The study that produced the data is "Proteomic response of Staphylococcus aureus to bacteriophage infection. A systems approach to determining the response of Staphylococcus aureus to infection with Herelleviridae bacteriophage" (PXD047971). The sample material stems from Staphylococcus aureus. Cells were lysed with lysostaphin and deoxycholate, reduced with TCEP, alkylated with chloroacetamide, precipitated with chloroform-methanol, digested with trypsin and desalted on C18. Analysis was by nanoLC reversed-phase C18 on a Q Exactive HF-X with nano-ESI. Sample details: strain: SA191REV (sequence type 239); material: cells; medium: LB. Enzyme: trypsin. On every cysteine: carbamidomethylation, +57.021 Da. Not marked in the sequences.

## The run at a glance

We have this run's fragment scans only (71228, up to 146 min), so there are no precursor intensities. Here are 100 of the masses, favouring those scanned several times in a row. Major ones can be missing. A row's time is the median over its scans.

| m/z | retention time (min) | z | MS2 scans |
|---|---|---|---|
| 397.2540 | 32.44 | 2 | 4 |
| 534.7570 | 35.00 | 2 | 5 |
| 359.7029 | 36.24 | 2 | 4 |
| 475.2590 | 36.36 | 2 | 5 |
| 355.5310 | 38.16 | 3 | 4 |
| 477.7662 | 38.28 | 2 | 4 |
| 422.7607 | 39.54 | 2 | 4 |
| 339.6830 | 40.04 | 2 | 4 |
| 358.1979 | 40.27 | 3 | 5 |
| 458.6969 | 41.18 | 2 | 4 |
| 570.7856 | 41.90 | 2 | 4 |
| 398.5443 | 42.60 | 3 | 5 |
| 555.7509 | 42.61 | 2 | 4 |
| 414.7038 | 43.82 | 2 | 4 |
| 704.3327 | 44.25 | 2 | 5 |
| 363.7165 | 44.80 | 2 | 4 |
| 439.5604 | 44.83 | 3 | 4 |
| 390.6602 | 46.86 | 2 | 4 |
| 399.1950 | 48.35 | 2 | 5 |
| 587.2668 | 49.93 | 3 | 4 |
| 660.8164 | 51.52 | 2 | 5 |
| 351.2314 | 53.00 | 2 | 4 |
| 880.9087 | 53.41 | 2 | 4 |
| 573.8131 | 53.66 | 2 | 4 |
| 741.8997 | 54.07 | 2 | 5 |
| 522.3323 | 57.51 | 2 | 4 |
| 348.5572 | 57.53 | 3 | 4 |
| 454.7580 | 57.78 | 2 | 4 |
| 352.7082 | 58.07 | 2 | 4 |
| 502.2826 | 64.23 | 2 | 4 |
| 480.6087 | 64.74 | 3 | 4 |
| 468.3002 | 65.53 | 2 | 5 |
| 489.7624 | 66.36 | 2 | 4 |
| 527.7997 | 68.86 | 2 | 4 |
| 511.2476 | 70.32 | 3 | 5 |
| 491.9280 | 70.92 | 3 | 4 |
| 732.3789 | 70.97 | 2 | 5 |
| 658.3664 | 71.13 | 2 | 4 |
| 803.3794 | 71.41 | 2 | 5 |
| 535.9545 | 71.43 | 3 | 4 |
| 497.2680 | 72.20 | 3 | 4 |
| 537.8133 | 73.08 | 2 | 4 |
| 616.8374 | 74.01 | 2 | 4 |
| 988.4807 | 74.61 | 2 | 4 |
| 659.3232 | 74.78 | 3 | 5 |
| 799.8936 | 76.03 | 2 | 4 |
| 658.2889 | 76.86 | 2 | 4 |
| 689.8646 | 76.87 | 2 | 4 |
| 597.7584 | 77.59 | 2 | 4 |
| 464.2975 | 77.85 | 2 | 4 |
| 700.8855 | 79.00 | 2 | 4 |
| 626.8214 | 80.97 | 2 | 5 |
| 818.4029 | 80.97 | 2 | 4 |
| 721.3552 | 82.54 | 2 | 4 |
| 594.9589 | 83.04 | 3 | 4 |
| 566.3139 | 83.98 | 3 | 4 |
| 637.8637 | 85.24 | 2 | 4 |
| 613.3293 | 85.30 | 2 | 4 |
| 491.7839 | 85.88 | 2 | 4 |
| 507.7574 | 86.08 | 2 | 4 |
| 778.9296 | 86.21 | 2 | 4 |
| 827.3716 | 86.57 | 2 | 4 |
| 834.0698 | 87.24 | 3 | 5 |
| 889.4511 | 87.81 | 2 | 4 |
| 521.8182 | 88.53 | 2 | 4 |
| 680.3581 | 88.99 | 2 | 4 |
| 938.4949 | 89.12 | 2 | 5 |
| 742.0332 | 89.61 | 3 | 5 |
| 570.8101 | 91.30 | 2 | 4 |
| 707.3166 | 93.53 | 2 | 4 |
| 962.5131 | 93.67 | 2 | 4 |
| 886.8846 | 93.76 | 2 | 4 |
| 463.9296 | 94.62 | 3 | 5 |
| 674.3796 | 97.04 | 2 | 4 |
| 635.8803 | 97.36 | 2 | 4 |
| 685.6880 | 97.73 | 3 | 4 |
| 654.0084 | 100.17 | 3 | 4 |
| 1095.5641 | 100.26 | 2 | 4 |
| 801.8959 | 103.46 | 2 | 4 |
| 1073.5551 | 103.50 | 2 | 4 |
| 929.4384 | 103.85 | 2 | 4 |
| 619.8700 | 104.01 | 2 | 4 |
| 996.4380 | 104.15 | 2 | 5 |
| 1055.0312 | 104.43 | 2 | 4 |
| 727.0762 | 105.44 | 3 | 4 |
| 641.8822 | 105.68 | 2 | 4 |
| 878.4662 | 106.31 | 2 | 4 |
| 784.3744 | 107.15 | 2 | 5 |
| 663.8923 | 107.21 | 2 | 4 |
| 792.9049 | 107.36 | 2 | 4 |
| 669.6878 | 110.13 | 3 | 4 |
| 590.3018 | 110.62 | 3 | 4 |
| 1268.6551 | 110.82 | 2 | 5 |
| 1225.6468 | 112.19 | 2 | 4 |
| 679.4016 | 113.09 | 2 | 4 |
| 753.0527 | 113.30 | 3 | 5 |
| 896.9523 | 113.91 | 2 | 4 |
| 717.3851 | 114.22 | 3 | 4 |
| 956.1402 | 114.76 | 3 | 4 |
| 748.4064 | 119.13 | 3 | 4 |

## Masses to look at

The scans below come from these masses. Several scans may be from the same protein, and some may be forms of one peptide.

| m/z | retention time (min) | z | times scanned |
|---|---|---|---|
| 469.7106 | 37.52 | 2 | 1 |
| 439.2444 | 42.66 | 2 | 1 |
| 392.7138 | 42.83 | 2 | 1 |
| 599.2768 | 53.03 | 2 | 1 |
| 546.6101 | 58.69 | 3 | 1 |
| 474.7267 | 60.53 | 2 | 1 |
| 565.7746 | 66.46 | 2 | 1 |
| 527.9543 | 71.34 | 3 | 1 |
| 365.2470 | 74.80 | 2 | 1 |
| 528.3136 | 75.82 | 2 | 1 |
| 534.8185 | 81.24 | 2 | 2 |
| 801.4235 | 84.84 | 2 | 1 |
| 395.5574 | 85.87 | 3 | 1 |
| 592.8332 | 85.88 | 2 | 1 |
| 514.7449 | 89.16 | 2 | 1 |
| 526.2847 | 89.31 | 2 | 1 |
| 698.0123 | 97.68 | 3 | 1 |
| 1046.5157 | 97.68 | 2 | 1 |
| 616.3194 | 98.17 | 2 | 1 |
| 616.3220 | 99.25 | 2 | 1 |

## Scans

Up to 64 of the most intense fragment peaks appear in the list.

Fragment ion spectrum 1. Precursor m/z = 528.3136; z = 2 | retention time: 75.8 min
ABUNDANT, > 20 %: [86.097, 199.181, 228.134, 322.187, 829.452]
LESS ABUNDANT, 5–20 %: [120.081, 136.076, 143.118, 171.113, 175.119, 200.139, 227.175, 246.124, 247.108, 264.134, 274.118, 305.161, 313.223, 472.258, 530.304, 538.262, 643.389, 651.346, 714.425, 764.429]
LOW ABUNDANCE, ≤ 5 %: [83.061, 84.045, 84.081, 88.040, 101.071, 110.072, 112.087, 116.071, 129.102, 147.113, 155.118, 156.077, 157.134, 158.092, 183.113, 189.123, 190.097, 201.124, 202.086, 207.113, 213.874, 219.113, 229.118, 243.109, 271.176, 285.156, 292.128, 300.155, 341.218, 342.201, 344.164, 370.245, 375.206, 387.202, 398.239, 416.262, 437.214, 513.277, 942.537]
Peptide call: LLDALNGAIR (0.99)
Matched peaks: 175.119 (y1) | 416.262 (y4) | 530.304 (y5) | 643.389 (y6) | 714.425 (y7) | 829.452 (y8) | 942.537 (y9) | 227.175 (b2) | 342.201 (b3) | 158.092 (y1-NH3) | 271.176 (y2-NH3) | 513.277 (y5-NH3) | 199.181 (a2) | 200.139 (internal LN-CO) | 201.124 (internal LD-CO) | 228.134 (internal LN) | 229.118 (internal LD) | 243.109 (internal NGA) | 285.156 (internal LNG) | 300.155 (internal LDA) | 86.097 (imm L/I) | 88.040 (imm D) | 112.087 (imm R-NH3)
Likely interfering peptide: QYLITDFR/2 at m/z 528.28, with 292.128 (b2) | 322.187 (y2) | 437.214 (y3) | 538.262 (y4) | 651.346 (y5) | 764.429 (y6)

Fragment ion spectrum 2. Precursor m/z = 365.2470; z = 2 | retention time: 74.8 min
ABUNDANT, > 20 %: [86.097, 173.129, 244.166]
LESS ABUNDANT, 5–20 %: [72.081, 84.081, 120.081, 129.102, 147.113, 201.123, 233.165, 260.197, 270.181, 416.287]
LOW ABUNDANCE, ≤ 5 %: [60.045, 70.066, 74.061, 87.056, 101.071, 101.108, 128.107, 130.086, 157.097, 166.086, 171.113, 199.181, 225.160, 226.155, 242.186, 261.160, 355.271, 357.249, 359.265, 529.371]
Peptide call: SLLGVLK (0.99)
Matched peaks: 147.113 (y1) | 260.197 (y2) | 359.265 (y3) | 416.287 (y4) | 529.371 (y5) | 201.123 (b2) | 129.102 (y1-H2O) | 130.086 (y1-NH3) | 242.186 (y2-H2O) | 60.045 (a1) | 173.129 (a2) | 157.097 (internal GV) | 171.113 (internal LG) | 270.181 (internal LGV) | 72.081 (imm V) | 84.081 (imm K-NH3) | 86.097 (imm L/I) | 101.108 (imm K)

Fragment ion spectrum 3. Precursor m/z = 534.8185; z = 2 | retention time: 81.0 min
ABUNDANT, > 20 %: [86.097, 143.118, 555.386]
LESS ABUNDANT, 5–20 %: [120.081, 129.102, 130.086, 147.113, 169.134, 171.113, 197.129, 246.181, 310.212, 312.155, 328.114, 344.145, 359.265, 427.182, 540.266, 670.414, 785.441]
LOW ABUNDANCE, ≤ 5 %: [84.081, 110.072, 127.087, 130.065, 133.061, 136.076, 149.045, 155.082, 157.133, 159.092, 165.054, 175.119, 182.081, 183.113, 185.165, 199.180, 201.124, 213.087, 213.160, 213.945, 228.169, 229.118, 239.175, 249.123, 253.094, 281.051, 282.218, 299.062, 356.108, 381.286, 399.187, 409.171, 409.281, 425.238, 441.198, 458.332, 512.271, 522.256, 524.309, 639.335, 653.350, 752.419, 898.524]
Peptide call: GLLDDPVIVK (0.99)
Matched peaks: 147.113 (y1) | 246.181 (y2) | 359.265 (y3) | 458.332 (y4) | 555.386 (y5) | 670.414 (y6) | 785.441 (y7) | 898.524 (y8) | 171.113 (b2) | 129.102 (y1-H2O) | 130.086 (y1-NH3) | 228.169 (y2-H2O) | 143.118 (a2) | 169.134 (internal PV-CO) | 185.165 (internal VI-CO) | 197.129 (internal PV) | 201.124 (internal LD-CO) | 213.087 (internal DP) | 213.160 (internal VI) | 229.118 (internal LD) | 310.212 (internal PVI) | 312.155 (internal DPV) | 328.114 (internal DDP) | 344.145 (internal LDD) | 409.281 (internal PVIV) | 425.238 (internal DPVI) | 427.182 (internal DDPV) | 441.198 (internal LDDP) | 84.081 (imm K-NH3) | 86.097 (imm L/I)

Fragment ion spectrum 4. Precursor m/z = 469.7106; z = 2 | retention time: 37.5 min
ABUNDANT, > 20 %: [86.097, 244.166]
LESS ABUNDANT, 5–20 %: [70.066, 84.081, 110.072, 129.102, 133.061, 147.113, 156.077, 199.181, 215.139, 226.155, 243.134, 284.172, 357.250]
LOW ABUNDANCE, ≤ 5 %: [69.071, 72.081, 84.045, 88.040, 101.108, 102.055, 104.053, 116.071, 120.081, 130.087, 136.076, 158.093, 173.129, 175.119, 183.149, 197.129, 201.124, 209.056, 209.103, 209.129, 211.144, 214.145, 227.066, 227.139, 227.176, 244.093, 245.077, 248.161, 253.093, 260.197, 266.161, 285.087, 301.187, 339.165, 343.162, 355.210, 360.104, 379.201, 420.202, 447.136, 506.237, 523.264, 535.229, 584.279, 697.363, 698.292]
Peptide call: ISDEDMTK (0.95)
Matched peaks: 147.113 (y1) | 248.161 (y2) | 379.201 (y3) | 201.124 (b2) | 129.102 (y1-H2O) | 130.087 (y1-NH3) | 173.129 (a2) | 360.104 (internal DED) | 447.136 (internal SDED) | 84.045 (imm E-H2O) | 84.081 (imm K-NH3) | 86.097 (imm L/I) | 88.040 (imm D) | 101.108 (imm K) | 102.055 (imm E) | 104.053 (imm M)

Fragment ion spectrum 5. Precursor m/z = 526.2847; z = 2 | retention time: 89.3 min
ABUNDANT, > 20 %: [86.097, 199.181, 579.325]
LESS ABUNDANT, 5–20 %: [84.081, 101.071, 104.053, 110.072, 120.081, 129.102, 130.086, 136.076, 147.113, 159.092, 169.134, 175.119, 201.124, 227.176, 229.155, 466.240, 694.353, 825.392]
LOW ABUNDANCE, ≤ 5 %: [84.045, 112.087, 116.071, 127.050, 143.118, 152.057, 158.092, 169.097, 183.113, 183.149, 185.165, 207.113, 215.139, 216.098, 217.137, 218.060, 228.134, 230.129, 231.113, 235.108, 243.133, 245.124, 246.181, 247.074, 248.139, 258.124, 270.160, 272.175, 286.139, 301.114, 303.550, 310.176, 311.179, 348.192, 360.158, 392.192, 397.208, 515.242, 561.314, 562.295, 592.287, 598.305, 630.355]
Peptide call: LLMDLGFSR (0.99)
Matched peaks: 175.119 (y1) | 466.240 (y4) | 579.325 (y5) | 694.353 (y6) | 825.392 (y7) | 227.176 (b2) | 158.092 (y1-NH3) | 245.124 (y2-NH3) | 392.192 (y3-NH3) | 561.314 (y5-H2O) | 562.295 (y5-NH3) | 199.181 (a2) | 207.113 (internal FS-CO) | 235.108 (internal FS) | 247.074 (internal MD) | 286.139 (internal DLG) | 360.158 (internal LMD) | 86.097 (imm L/I) | 104.053 (imm M) | 112.087 (imm R-NH3) | 120.081 (imm F)

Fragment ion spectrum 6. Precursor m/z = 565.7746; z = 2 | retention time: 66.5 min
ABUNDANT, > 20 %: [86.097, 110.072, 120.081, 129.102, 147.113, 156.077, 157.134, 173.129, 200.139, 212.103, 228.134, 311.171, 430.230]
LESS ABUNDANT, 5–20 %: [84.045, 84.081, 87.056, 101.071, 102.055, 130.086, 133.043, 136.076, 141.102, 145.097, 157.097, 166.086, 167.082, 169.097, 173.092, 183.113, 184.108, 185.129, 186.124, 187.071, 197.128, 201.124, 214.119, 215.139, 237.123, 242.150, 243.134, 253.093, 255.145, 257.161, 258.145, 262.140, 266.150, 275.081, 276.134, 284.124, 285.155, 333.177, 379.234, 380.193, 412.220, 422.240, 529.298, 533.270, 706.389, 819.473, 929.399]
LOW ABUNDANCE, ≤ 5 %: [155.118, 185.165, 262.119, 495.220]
Peptide call: no confident match

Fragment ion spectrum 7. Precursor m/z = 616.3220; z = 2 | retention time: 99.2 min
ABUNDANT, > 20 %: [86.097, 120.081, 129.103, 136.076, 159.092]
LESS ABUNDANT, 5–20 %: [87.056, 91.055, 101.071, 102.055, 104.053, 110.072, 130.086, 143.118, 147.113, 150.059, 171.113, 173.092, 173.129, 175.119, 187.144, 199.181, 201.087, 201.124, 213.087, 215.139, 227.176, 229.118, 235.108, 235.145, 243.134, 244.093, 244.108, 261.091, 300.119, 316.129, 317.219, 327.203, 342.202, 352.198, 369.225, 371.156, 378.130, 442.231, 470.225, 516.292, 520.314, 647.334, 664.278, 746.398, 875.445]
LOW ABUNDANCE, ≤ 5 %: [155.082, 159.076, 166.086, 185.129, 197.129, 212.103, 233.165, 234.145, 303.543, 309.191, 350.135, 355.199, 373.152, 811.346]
Peptide call: LGWEVMFPPR (0.90)
Matched peaks: 175.119 (y1) | 369.225 (y3) | 516.292 (y4) | 647.334 (y5) | 746.398 (y6) | 875.445 (y7) | 171.113 (b2) | 352.198 (y3-NH3) | 143.118 (a2) | 201.124 (internal EV-CO) | 229.118 (internal EV) | 244.108 (internal GW) | 316.129 (internal WE) | 373.152 (internal GWE) | 86.097 (imm L/I) | 102.055 (imm E) | 104.053 (imm M) | 120.081 (imm F) | 159.092 (imm W)

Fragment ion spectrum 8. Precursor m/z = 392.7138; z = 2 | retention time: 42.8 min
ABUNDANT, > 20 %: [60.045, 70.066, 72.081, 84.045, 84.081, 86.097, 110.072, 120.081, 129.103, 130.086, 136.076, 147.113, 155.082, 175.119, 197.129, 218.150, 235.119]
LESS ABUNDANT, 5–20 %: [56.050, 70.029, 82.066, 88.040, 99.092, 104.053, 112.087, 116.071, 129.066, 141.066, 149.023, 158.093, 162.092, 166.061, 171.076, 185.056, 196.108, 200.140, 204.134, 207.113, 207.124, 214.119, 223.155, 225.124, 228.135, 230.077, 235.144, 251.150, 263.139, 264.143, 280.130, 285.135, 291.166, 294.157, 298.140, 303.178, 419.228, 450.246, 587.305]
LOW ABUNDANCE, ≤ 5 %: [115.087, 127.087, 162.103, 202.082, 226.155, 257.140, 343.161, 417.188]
Peptide call: not identified

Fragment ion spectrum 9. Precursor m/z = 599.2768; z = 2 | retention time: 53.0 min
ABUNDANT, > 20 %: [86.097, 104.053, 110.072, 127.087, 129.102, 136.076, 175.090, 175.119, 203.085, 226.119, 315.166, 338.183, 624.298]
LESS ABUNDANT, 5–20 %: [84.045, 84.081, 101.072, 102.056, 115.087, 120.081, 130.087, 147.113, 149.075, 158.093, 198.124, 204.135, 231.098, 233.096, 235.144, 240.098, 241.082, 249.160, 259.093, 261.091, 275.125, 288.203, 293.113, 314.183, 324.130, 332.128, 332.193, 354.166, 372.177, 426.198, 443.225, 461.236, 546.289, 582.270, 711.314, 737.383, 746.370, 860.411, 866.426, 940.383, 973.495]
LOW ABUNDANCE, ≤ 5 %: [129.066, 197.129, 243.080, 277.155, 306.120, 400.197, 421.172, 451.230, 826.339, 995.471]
Peptide call: AMEELYEQGK (0.99)
Matched peaks: 147.113 (y1) | 204.135 (y2) | 332.193 (y3) | 461.236 (y4) | 624.298 (y5) | 737.383 (y6) | 866.426 (y7) | 995.471 (y8) | 203.085 (b2) | 332.128 (b3) | 129.102 (y1-H2O) | 130.087 (y1-NH3) | 314.183 (y3-H2O) | 315.166 (y3-NH3) | 443.225 (y4-H2O) | 175.090 (a2) | 354.166 (internal EEL-H2O) | 372.177 (internal EEL) | 421.172 (internal YEQ) | 84.045 (imm E-H2O) | 84.081 (imm K-NH3) | 86.097 (imm L/I) | 101.072 (imm Q) | 102.056 (imm E) | 104.053 (imm M) | 136.076 (imm Y)
Likely interfering peptide: MQNDEMFER/2 at m/z 600.24, with 175.119 (y1) | 451.230 (y3) | 582.270 (y4) | 711.314 (y5) | 826.339 (y6) | 940.383 (y7)

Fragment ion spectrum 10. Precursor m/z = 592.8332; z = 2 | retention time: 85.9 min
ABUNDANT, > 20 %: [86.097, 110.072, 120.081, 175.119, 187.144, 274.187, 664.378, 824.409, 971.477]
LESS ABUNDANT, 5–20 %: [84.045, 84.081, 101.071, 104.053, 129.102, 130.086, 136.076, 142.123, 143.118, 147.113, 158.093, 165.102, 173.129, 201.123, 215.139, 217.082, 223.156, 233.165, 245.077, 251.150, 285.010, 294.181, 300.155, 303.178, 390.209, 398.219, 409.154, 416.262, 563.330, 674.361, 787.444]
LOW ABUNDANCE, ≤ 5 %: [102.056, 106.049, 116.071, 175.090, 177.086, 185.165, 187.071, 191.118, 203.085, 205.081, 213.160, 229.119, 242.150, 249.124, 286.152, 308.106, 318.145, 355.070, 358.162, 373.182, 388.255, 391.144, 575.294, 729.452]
Peptide call: FIHLVWDVR (0.99)
Matched peaks: 175.119 (y1) | 274.187 (y2) | 575.294 (y4) | 674.361 (y5) | 787.444 (y6) | 398.219 (b3) | 158.093 (y1-NH3) | 233.165 (a2) | 86.097 (imm L/I) | 110.072 (imm H) | 120.081 (imm F)

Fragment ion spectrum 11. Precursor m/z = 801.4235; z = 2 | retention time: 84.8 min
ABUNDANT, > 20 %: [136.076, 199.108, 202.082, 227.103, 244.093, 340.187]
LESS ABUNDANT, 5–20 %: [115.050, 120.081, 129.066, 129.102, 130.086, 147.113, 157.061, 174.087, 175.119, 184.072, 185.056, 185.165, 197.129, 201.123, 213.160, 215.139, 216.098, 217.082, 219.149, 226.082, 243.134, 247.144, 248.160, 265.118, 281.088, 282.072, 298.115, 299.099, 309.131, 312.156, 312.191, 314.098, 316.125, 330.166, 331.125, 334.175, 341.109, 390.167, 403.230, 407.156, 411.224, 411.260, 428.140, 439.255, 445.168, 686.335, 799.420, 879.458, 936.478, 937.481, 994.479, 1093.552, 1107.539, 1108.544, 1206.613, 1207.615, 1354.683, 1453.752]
Peptide call: LESLNEVTEAIAANK (0.90)
Matched peaks: 147.113 (y1) | 403.230 (y4) | 243.134 (b2) | 330.166 (b3) | 686.335 (b6) | 129.102 (y1-H2O) | 130.086 (y1-NH3) | 312.156 (b3-H2O) | 215.139 (a2)
Likely interfering peptide: NSNEYPEIVFVGNHLSSTYTK/3 at m/z 800.39, with 202.082 (b2) | 248.160 (y2) | 316.125 (b3) | 411.224 (y3) | 445.168 (b4) | 799.420 (y7) | 936.478 (y8) | 1107.539 (y10) | 1206.613 (y11)

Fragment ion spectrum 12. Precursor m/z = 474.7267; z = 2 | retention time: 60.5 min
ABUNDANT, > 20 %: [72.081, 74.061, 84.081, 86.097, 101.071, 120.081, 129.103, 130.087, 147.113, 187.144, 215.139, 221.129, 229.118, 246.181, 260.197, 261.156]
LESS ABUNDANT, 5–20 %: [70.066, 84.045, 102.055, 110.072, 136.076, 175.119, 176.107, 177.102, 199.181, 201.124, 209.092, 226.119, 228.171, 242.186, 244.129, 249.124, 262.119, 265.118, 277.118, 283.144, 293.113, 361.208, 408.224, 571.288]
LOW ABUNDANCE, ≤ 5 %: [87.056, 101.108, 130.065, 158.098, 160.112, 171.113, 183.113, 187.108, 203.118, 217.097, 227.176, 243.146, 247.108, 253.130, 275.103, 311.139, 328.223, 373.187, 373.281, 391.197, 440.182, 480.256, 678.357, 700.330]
Peptide call: TFEYFNK (0.99)
Matched peaks: 147.113 (y1) | 261.156 (y2) | 408.224 (y3) | 571.288 (y4) | 700.330 (y5) | 249.124 (b2) | 129.103 (y1-H2O) | 130.087 (y1-NH3) | 243.146 (y2-H2O) | 244.129 (y2-NH3) | 391.197 (y3-NH3) | 74.061 (a1) | 221.129 (a2) | 440.182 (internal FEY) | 84.045 (imm E-H2O) | 84.081 (imm K-NH3) | 87.056 (imm N) | 101.108 (imm K) | 102.055 (imm E) | 120.081 (imm F) | 136.076 (imm Y)

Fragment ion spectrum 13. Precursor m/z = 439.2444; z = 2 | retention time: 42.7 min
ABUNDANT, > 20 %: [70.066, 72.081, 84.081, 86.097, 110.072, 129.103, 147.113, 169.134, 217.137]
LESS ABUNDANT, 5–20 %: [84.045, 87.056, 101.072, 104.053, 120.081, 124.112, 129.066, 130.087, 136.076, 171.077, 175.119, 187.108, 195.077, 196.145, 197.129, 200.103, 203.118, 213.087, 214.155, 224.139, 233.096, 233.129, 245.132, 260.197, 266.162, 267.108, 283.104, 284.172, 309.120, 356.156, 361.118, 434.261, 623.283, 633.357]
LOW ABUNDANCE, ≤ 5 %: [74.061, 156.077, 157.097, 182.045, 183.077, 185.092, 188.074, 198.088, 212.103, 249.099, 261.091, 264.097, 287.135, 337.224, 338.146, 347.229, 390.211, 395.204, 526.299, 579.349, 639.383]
Peptide call: LMAQSSIK (0.75)
Matched peaks: 147.113 (y1) | 260.197 (y2) | 347.229 (y3) | 434.261 (y4) | 633.357 (y6) | 245.132 (b2) | 129.103 (y1-H2O) | 130.087 (y1-NH3) | 217.137 (a2) | 287.135 (internal AQS) | 84.045 (imm Q-NH3) | 84.081 (imm K-NH3) | 86.097 (imm L/I) | 101.072 (imm Q) | 104.053 (imm M)

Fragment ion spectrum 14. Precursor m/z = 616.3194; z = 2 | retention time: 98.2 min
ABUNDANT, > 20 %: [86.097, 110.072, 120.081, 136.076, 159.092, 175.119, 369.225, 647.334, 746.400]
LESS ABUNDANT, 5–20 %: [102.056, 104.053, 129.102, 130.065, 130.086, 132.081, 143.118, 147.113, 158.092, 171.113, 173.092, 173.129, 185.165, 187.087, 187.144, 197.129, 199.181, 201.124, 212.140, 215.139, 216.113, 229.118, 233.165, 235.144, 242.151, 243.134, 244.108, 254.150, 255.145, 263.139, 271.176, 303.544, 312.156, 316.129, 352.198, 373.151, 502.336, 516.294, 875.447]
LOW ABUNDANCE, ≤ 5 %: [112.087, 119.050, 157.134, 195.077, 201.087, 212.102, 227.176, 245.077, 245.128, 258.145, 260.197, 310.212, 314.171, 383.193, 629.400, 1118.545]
The same precursor as scan 7. The peaks in common include that scan's b2, y1, y3, y4, y5, y6 and y7.
Peptide call: LGWEVMFPPR (0.99)
Matched peaks: 175.119 (y1) | 369.225 (y3) | 516.294 (y4) | 647.334 (y5) | 746.400 (y6) | 875.447 (y7) | 1118.545 (y9) | 171.113 (b2) | 158.092 (y1-NH3) | 255.145 (y2-NH3) | 352.198 (y3-NH3) | 143.118 (a2) | 201.124 (internal EV-CO) | 216.113 (internal GW-CO) | 229.118 (internal EV) | 244.108 (internal GW) | 245.128 (internal FP) | 316.129 (internal WE) | 373.151 (internal GWE) | 86.097 (imm L/I) | 102.056 (imm E) | 104.053 (imm M) | 112.087 (imm R-NH3) | 120.081 (imm F) | 159.092 (imm W)

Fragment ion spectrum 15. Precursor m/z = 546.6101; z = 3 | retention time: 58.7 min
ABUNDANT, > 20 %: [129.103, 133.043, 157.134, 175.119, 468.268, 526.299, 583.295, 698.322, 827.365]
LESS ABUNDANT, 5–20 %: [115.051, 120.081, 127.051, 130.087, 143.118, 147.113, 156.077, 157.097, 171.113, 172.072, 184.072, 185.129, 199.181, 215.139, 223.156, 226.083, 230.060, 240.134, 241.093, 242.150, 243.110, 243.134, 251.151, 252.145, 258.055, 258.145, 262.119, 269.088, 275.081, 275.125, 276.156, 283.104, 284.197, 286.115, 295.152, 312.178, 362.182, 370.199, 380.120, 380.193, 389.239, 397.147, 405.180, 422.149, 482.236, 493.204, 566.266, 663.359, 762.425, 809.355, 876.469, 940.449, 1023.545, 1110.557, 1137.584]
Peptide call: AIGVCNFNVHHLEK (0.50); else AIGVCNFNVHHIEK (0.50)
Matched peaks for the leading candidate: 147.113 (y1) | 276.156 (y2) | 389.239 (y3) | 526.299 (y4) | 663.359 (y5) | 762.425 (y6) | 876.469 (y7) | 1023.545 (y8) | 1137.584 (y9) | 185.129 (b2) | 242.150 (b3) | 129.103 (y1-H2O) | 130.087 (y1-NH3) | 258.145 (y2-H2O) | 157.134 (a2) | 362.182 (internal HLE-H2O) | 380.193 (internal HLE) | 422.149 (internal CNF) | 120.081 (imm F) | 133.043 (imm C(cam))

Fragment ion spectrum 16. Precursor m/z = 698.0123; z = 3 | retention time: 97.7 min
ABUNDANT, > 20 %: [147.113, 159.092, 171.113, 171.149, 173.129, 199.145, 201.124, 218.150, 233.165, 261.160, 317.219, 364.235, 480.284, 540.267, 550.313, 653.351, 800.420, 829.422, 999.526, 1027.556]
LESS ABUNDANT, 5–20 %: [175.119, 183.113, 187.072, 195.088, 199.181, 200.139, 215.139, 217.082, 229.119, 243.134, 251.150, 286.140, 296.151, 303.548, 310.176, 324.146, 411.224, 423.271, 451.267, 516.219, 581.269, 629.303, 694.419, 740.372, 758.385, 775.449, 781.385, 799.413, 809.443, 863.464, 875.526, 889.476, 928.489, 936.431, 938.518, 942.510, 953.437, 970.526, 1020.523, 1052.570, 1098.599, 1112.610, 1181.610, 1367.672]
Peptide call: LIHWPCEADGLFLETYK (0.99)
Matched peaks: 147.113 (y1) | 310.176 (y2) | 411.224 (y3) | 540.267 (y4) | 653.351 (y5) | 800.420 (y6) | 970.526 (y8) | 364.235 (b3) | 550.313 (b4) | 199.181 (a2) | 286.140 (internal DGL) | 159.092 (imm W)

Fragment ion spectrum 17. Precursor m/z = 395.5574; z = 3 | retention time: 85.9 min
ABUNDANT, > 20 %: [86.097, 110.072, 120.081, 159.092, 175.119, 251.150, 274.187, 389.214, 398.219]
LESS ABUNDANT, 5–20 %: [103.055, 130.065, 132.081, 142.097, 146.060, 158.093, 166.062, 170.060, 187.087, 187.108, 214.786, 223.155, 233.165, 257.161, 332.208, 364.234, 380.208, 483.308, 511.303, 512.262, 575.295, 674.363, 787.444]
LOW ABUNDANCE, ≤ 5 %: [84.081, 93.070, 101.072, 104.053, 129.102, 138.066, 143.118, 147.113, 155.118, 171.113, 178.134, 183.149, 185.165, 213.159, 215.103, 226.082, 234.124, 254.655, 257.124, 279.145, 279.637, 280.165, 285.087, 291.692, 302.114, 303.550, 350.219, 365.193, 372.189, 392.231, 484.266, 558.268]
Same neutral mass as scan 10, at another charge and at about the same time. The peaks in common include scan 10's b3, y1, y2, y4, y5 and y6.
Peptide call: FIHLVWDVR (0.99)
Matched peaks: 175.119 (y1) | 274.187 (y2) | 389.214 (y3) | 575.295 (y4) | 674.363 (y5) | 787.444 (y6) | 398.219 (b3) | 511.303 (b4) | 158.093 (y1-NH3) | 257.161 (y2-NH3) | 372.189 (y3-NH3) | 558.268 (y4-NH3) | 279.145 (y4-H2O 2+) | 279.637 (y4-NH3 2+) | 380.208 (b3-H2O) | 233.165 (a2) | 483.308 (a4) | 185.165 (internal LV-CO) | 187.108 (internal DV-CO) | 213.159 (internal LV) | 215.103 (internal DV) | 223.155 (internal IH-CO) | 251.150 (internal IH) | 302.114 (internal WD) | 350.219 (internal HLV) | 364.234 (internal IHL) | 86.097 (imm L/I) | 110.072 (imm H) | 120.081 (imm F) | 159.092 (imm W)

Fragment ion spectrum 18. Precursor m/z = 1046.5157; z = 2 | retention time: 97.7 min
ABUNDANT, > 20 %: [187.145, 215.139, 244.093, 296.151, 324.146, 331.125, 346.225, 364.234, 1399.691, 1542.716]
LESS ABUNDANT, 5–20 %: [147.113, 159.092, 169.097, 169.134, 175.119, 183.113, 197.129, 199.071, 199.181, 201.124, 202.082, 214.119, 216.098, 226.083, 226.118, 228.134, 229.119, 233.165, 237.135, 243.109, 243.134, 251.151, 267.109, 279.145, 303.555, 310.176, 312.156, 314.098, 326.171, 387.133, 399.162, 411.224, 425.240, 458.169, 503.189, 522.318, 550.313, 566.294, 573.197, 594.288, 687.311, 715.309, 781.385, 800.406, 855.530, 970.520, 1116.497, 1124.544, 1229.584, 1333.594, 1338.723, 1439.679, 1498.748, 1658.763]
The same neutral mass as scan 16, in a different charge state and at about the same time. The peaks in common include scan 16's b3, b4, y1, y2, y3 and y8.
Peptide call: LIHWPCEADGLFLETYK (0.99)
Matched peaks: 147.113 (y1) | 310.176 (y2) | 411.224 (y3) | 970.520 (y8) | 1542.716 (y13) | 364.234 (b3) | 550.313 (b4) | 1439.679 (b12) | 346.225 (b3-H2O) | 199.181 (a2) | 522.318 (a4) | 244.093 (internal ADG) | 387.133 (internal PCE) | 458.169 (internal PCEA) | 573.197 (internal PCEAD) | 159.092 (imm W)

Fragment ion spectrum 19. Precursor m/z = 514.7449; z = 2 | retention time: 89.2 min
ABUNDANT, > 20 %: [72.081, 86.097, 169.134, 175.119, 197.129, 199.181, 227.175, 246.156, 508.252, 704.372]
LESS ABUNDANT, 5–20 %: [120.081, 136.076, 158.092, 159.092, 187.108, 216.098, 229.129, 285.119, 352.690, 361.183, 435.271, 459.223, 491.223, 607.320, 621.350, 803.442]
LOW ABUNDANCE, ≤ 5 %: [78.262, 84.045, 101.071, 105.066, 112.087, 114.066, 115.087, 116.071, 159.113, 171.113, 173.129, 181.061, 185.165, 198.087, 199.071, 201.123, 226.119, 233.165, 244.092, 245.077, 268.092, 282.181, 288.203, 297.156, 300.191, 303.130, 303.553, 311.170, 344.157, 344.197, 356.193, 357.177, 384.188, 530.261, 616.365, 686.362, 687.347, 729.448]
Peptide call: EDYWFLR (0.98)
Matched peaks: 175.119 (y1) | 288.203 (y2) | 435.271 (y3) | 621.350 (y4) | 245.077 (b2) | 158.092 (y1-NH3) | 84.045 (imm E-H2O) | 86.097 (imm L/I) | 112.087 (imm R-NH3) | 120.081 (imm F) | 136.076 (imm Y) | 159.092 (imm W)
Likely interfering peptide: LLVPVFDAR/2 at m/z 515.31, with 227.175 (b2) | 246.156 (y2) | 361.183 (y3) | 508.252 (y4) | 607.320 (y5) | 704.372 (y6) | 803.442 (y7)

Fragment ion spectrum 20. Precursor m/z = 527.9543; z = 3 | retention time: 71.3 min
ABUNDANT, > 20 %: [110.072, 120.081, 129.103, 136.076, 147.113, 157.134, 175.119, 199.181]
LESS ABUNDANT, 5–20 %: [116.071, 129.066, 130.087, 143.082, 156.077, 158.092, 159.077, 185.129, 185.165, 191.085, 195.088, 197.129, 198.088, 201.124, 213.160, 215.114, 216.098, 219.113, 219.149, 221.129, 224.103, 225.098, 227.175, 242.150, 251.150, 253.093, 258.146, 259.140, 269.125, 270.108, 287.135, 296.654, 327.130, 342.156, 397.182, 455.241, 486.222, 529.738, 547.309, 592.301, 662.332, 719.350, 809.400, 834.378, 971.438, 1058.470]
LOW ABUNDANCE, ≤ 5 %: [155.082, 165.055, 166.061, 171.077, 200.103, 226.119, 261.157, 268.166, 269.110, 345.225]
Peptide call: AIILISHDMNEVAR (0.99)
Matched peaks: 175.119 (y1) | 345.225 (y3) | 719.350 (y6) | 834.378 (y7) | 971.438 (y8) | 486.222 (y8 2+) | 1058.470 (y9) | 529.738 (y9 2+) | 185.129 (b2) | 158.092 (y1-NH3) | 157.134 (a2) | 110.072 (imm H)

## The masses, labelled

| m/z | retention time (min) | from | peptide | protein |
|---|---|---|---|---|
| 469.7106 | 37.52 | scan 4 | ISDEDMTK | Aldo/keto reductase (A0A850G1I1) |
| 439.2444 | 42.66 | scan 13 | LMAQSSIK (uncertain) | Aldo/keto reductase (A0A850G1I1), if the peptide is right |
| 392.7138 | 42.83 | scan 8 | unknown | - |
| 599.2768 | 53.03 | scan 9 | AMEELYEQGK | Aldo/keto reductase (A0A850G1I1) |
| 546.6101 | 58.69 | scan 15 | AIGVCNFNVHHLEK (I or L uncertain) | Aldo/keto reductase (A0A850G1I1) |
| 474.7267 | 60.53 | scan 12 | TFEYFNK | Aldo/keto reductase (A0A850G1I1) |
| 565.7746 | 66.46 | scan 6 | unknown | - |
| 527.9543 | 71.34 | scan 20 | AIILISHDMNEVAR | ecfA2 |
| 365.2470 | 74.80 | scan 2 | SLLGVLK | DUF1641 domain-containing protein (A0A7I0YLA4) |
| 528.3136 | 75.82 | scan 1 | LLDALNGAIR | DUF1641 domain-containing protein (A0A7I0YLA4) |
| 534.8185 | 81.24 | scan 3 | GLLDDPVIVK | Aldo/keto reductase (A0A850G1I1) |
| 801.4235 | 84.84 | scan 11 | LESLNEVTEAIAANK | DUF1641 domain-containing protein (A0A7I0YLA4) |
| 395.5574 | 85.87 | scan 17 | FIHLVWDVR | DUF2316 family protein (A0A641A8Z4) |
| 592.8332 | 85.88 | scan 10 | FIHLVWDVR | DUF2316 family protein (A0A641A8Z4) |
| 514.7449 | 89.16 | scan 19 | EDYWFLR | DUF2316 family protein (A0A641A8Z4) |
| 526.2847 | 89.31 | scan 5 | LLMDLGFSR | ecfA2 |
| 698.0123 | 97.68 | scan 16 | LIHWPCEADGLFLETYK | Aldo/keto reductase (A0A850G1I1) |
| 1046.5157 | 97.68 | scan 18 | LIHWPCEADGLFLETYK | Aldo/keto reductase (A0A850G1I1) |
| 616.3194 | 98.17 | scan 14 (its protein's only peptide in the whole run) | LGWEVMFPPR | yagU (rests on one peptide) |
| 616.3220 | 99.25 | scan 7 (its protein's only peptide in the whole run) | LGWEVMFPPR | yagU (rests on one peptide) |

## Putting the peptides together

- Scans 1, 2 and 11: 3 peptides of DUF1641 domain-containing protein (ACR79_07865, A0A7I0YLA4). These scans cover residues 21-35, 53-62 and 129-135 of its 157 residues.
- Scans 3, 4, 9, 12, 15, 16 and 18: 6 peptides of Aldo/keto reductase (GQX37_12185, A0A850G1I1). These scans cover residues 24-31, 86-92, 106-132, 135-148 and 195-204 of its 279 residues. Scan 13 may belong here too.
- Scans 5 and 20: 2 peptides of Energy-coupling factor transporter ATP-binding protein EcfA2 (ecfA2, Q99S48). These scans cover residues 128-136 and 198-211 of its 286 residues.
- Scans 10, 17 and 19: 2 peptides of DUF2316 family protein (D7S40_04770, A0A641A8Z4). These scans cover residues 60-68 and 93-99 of its 99 residues.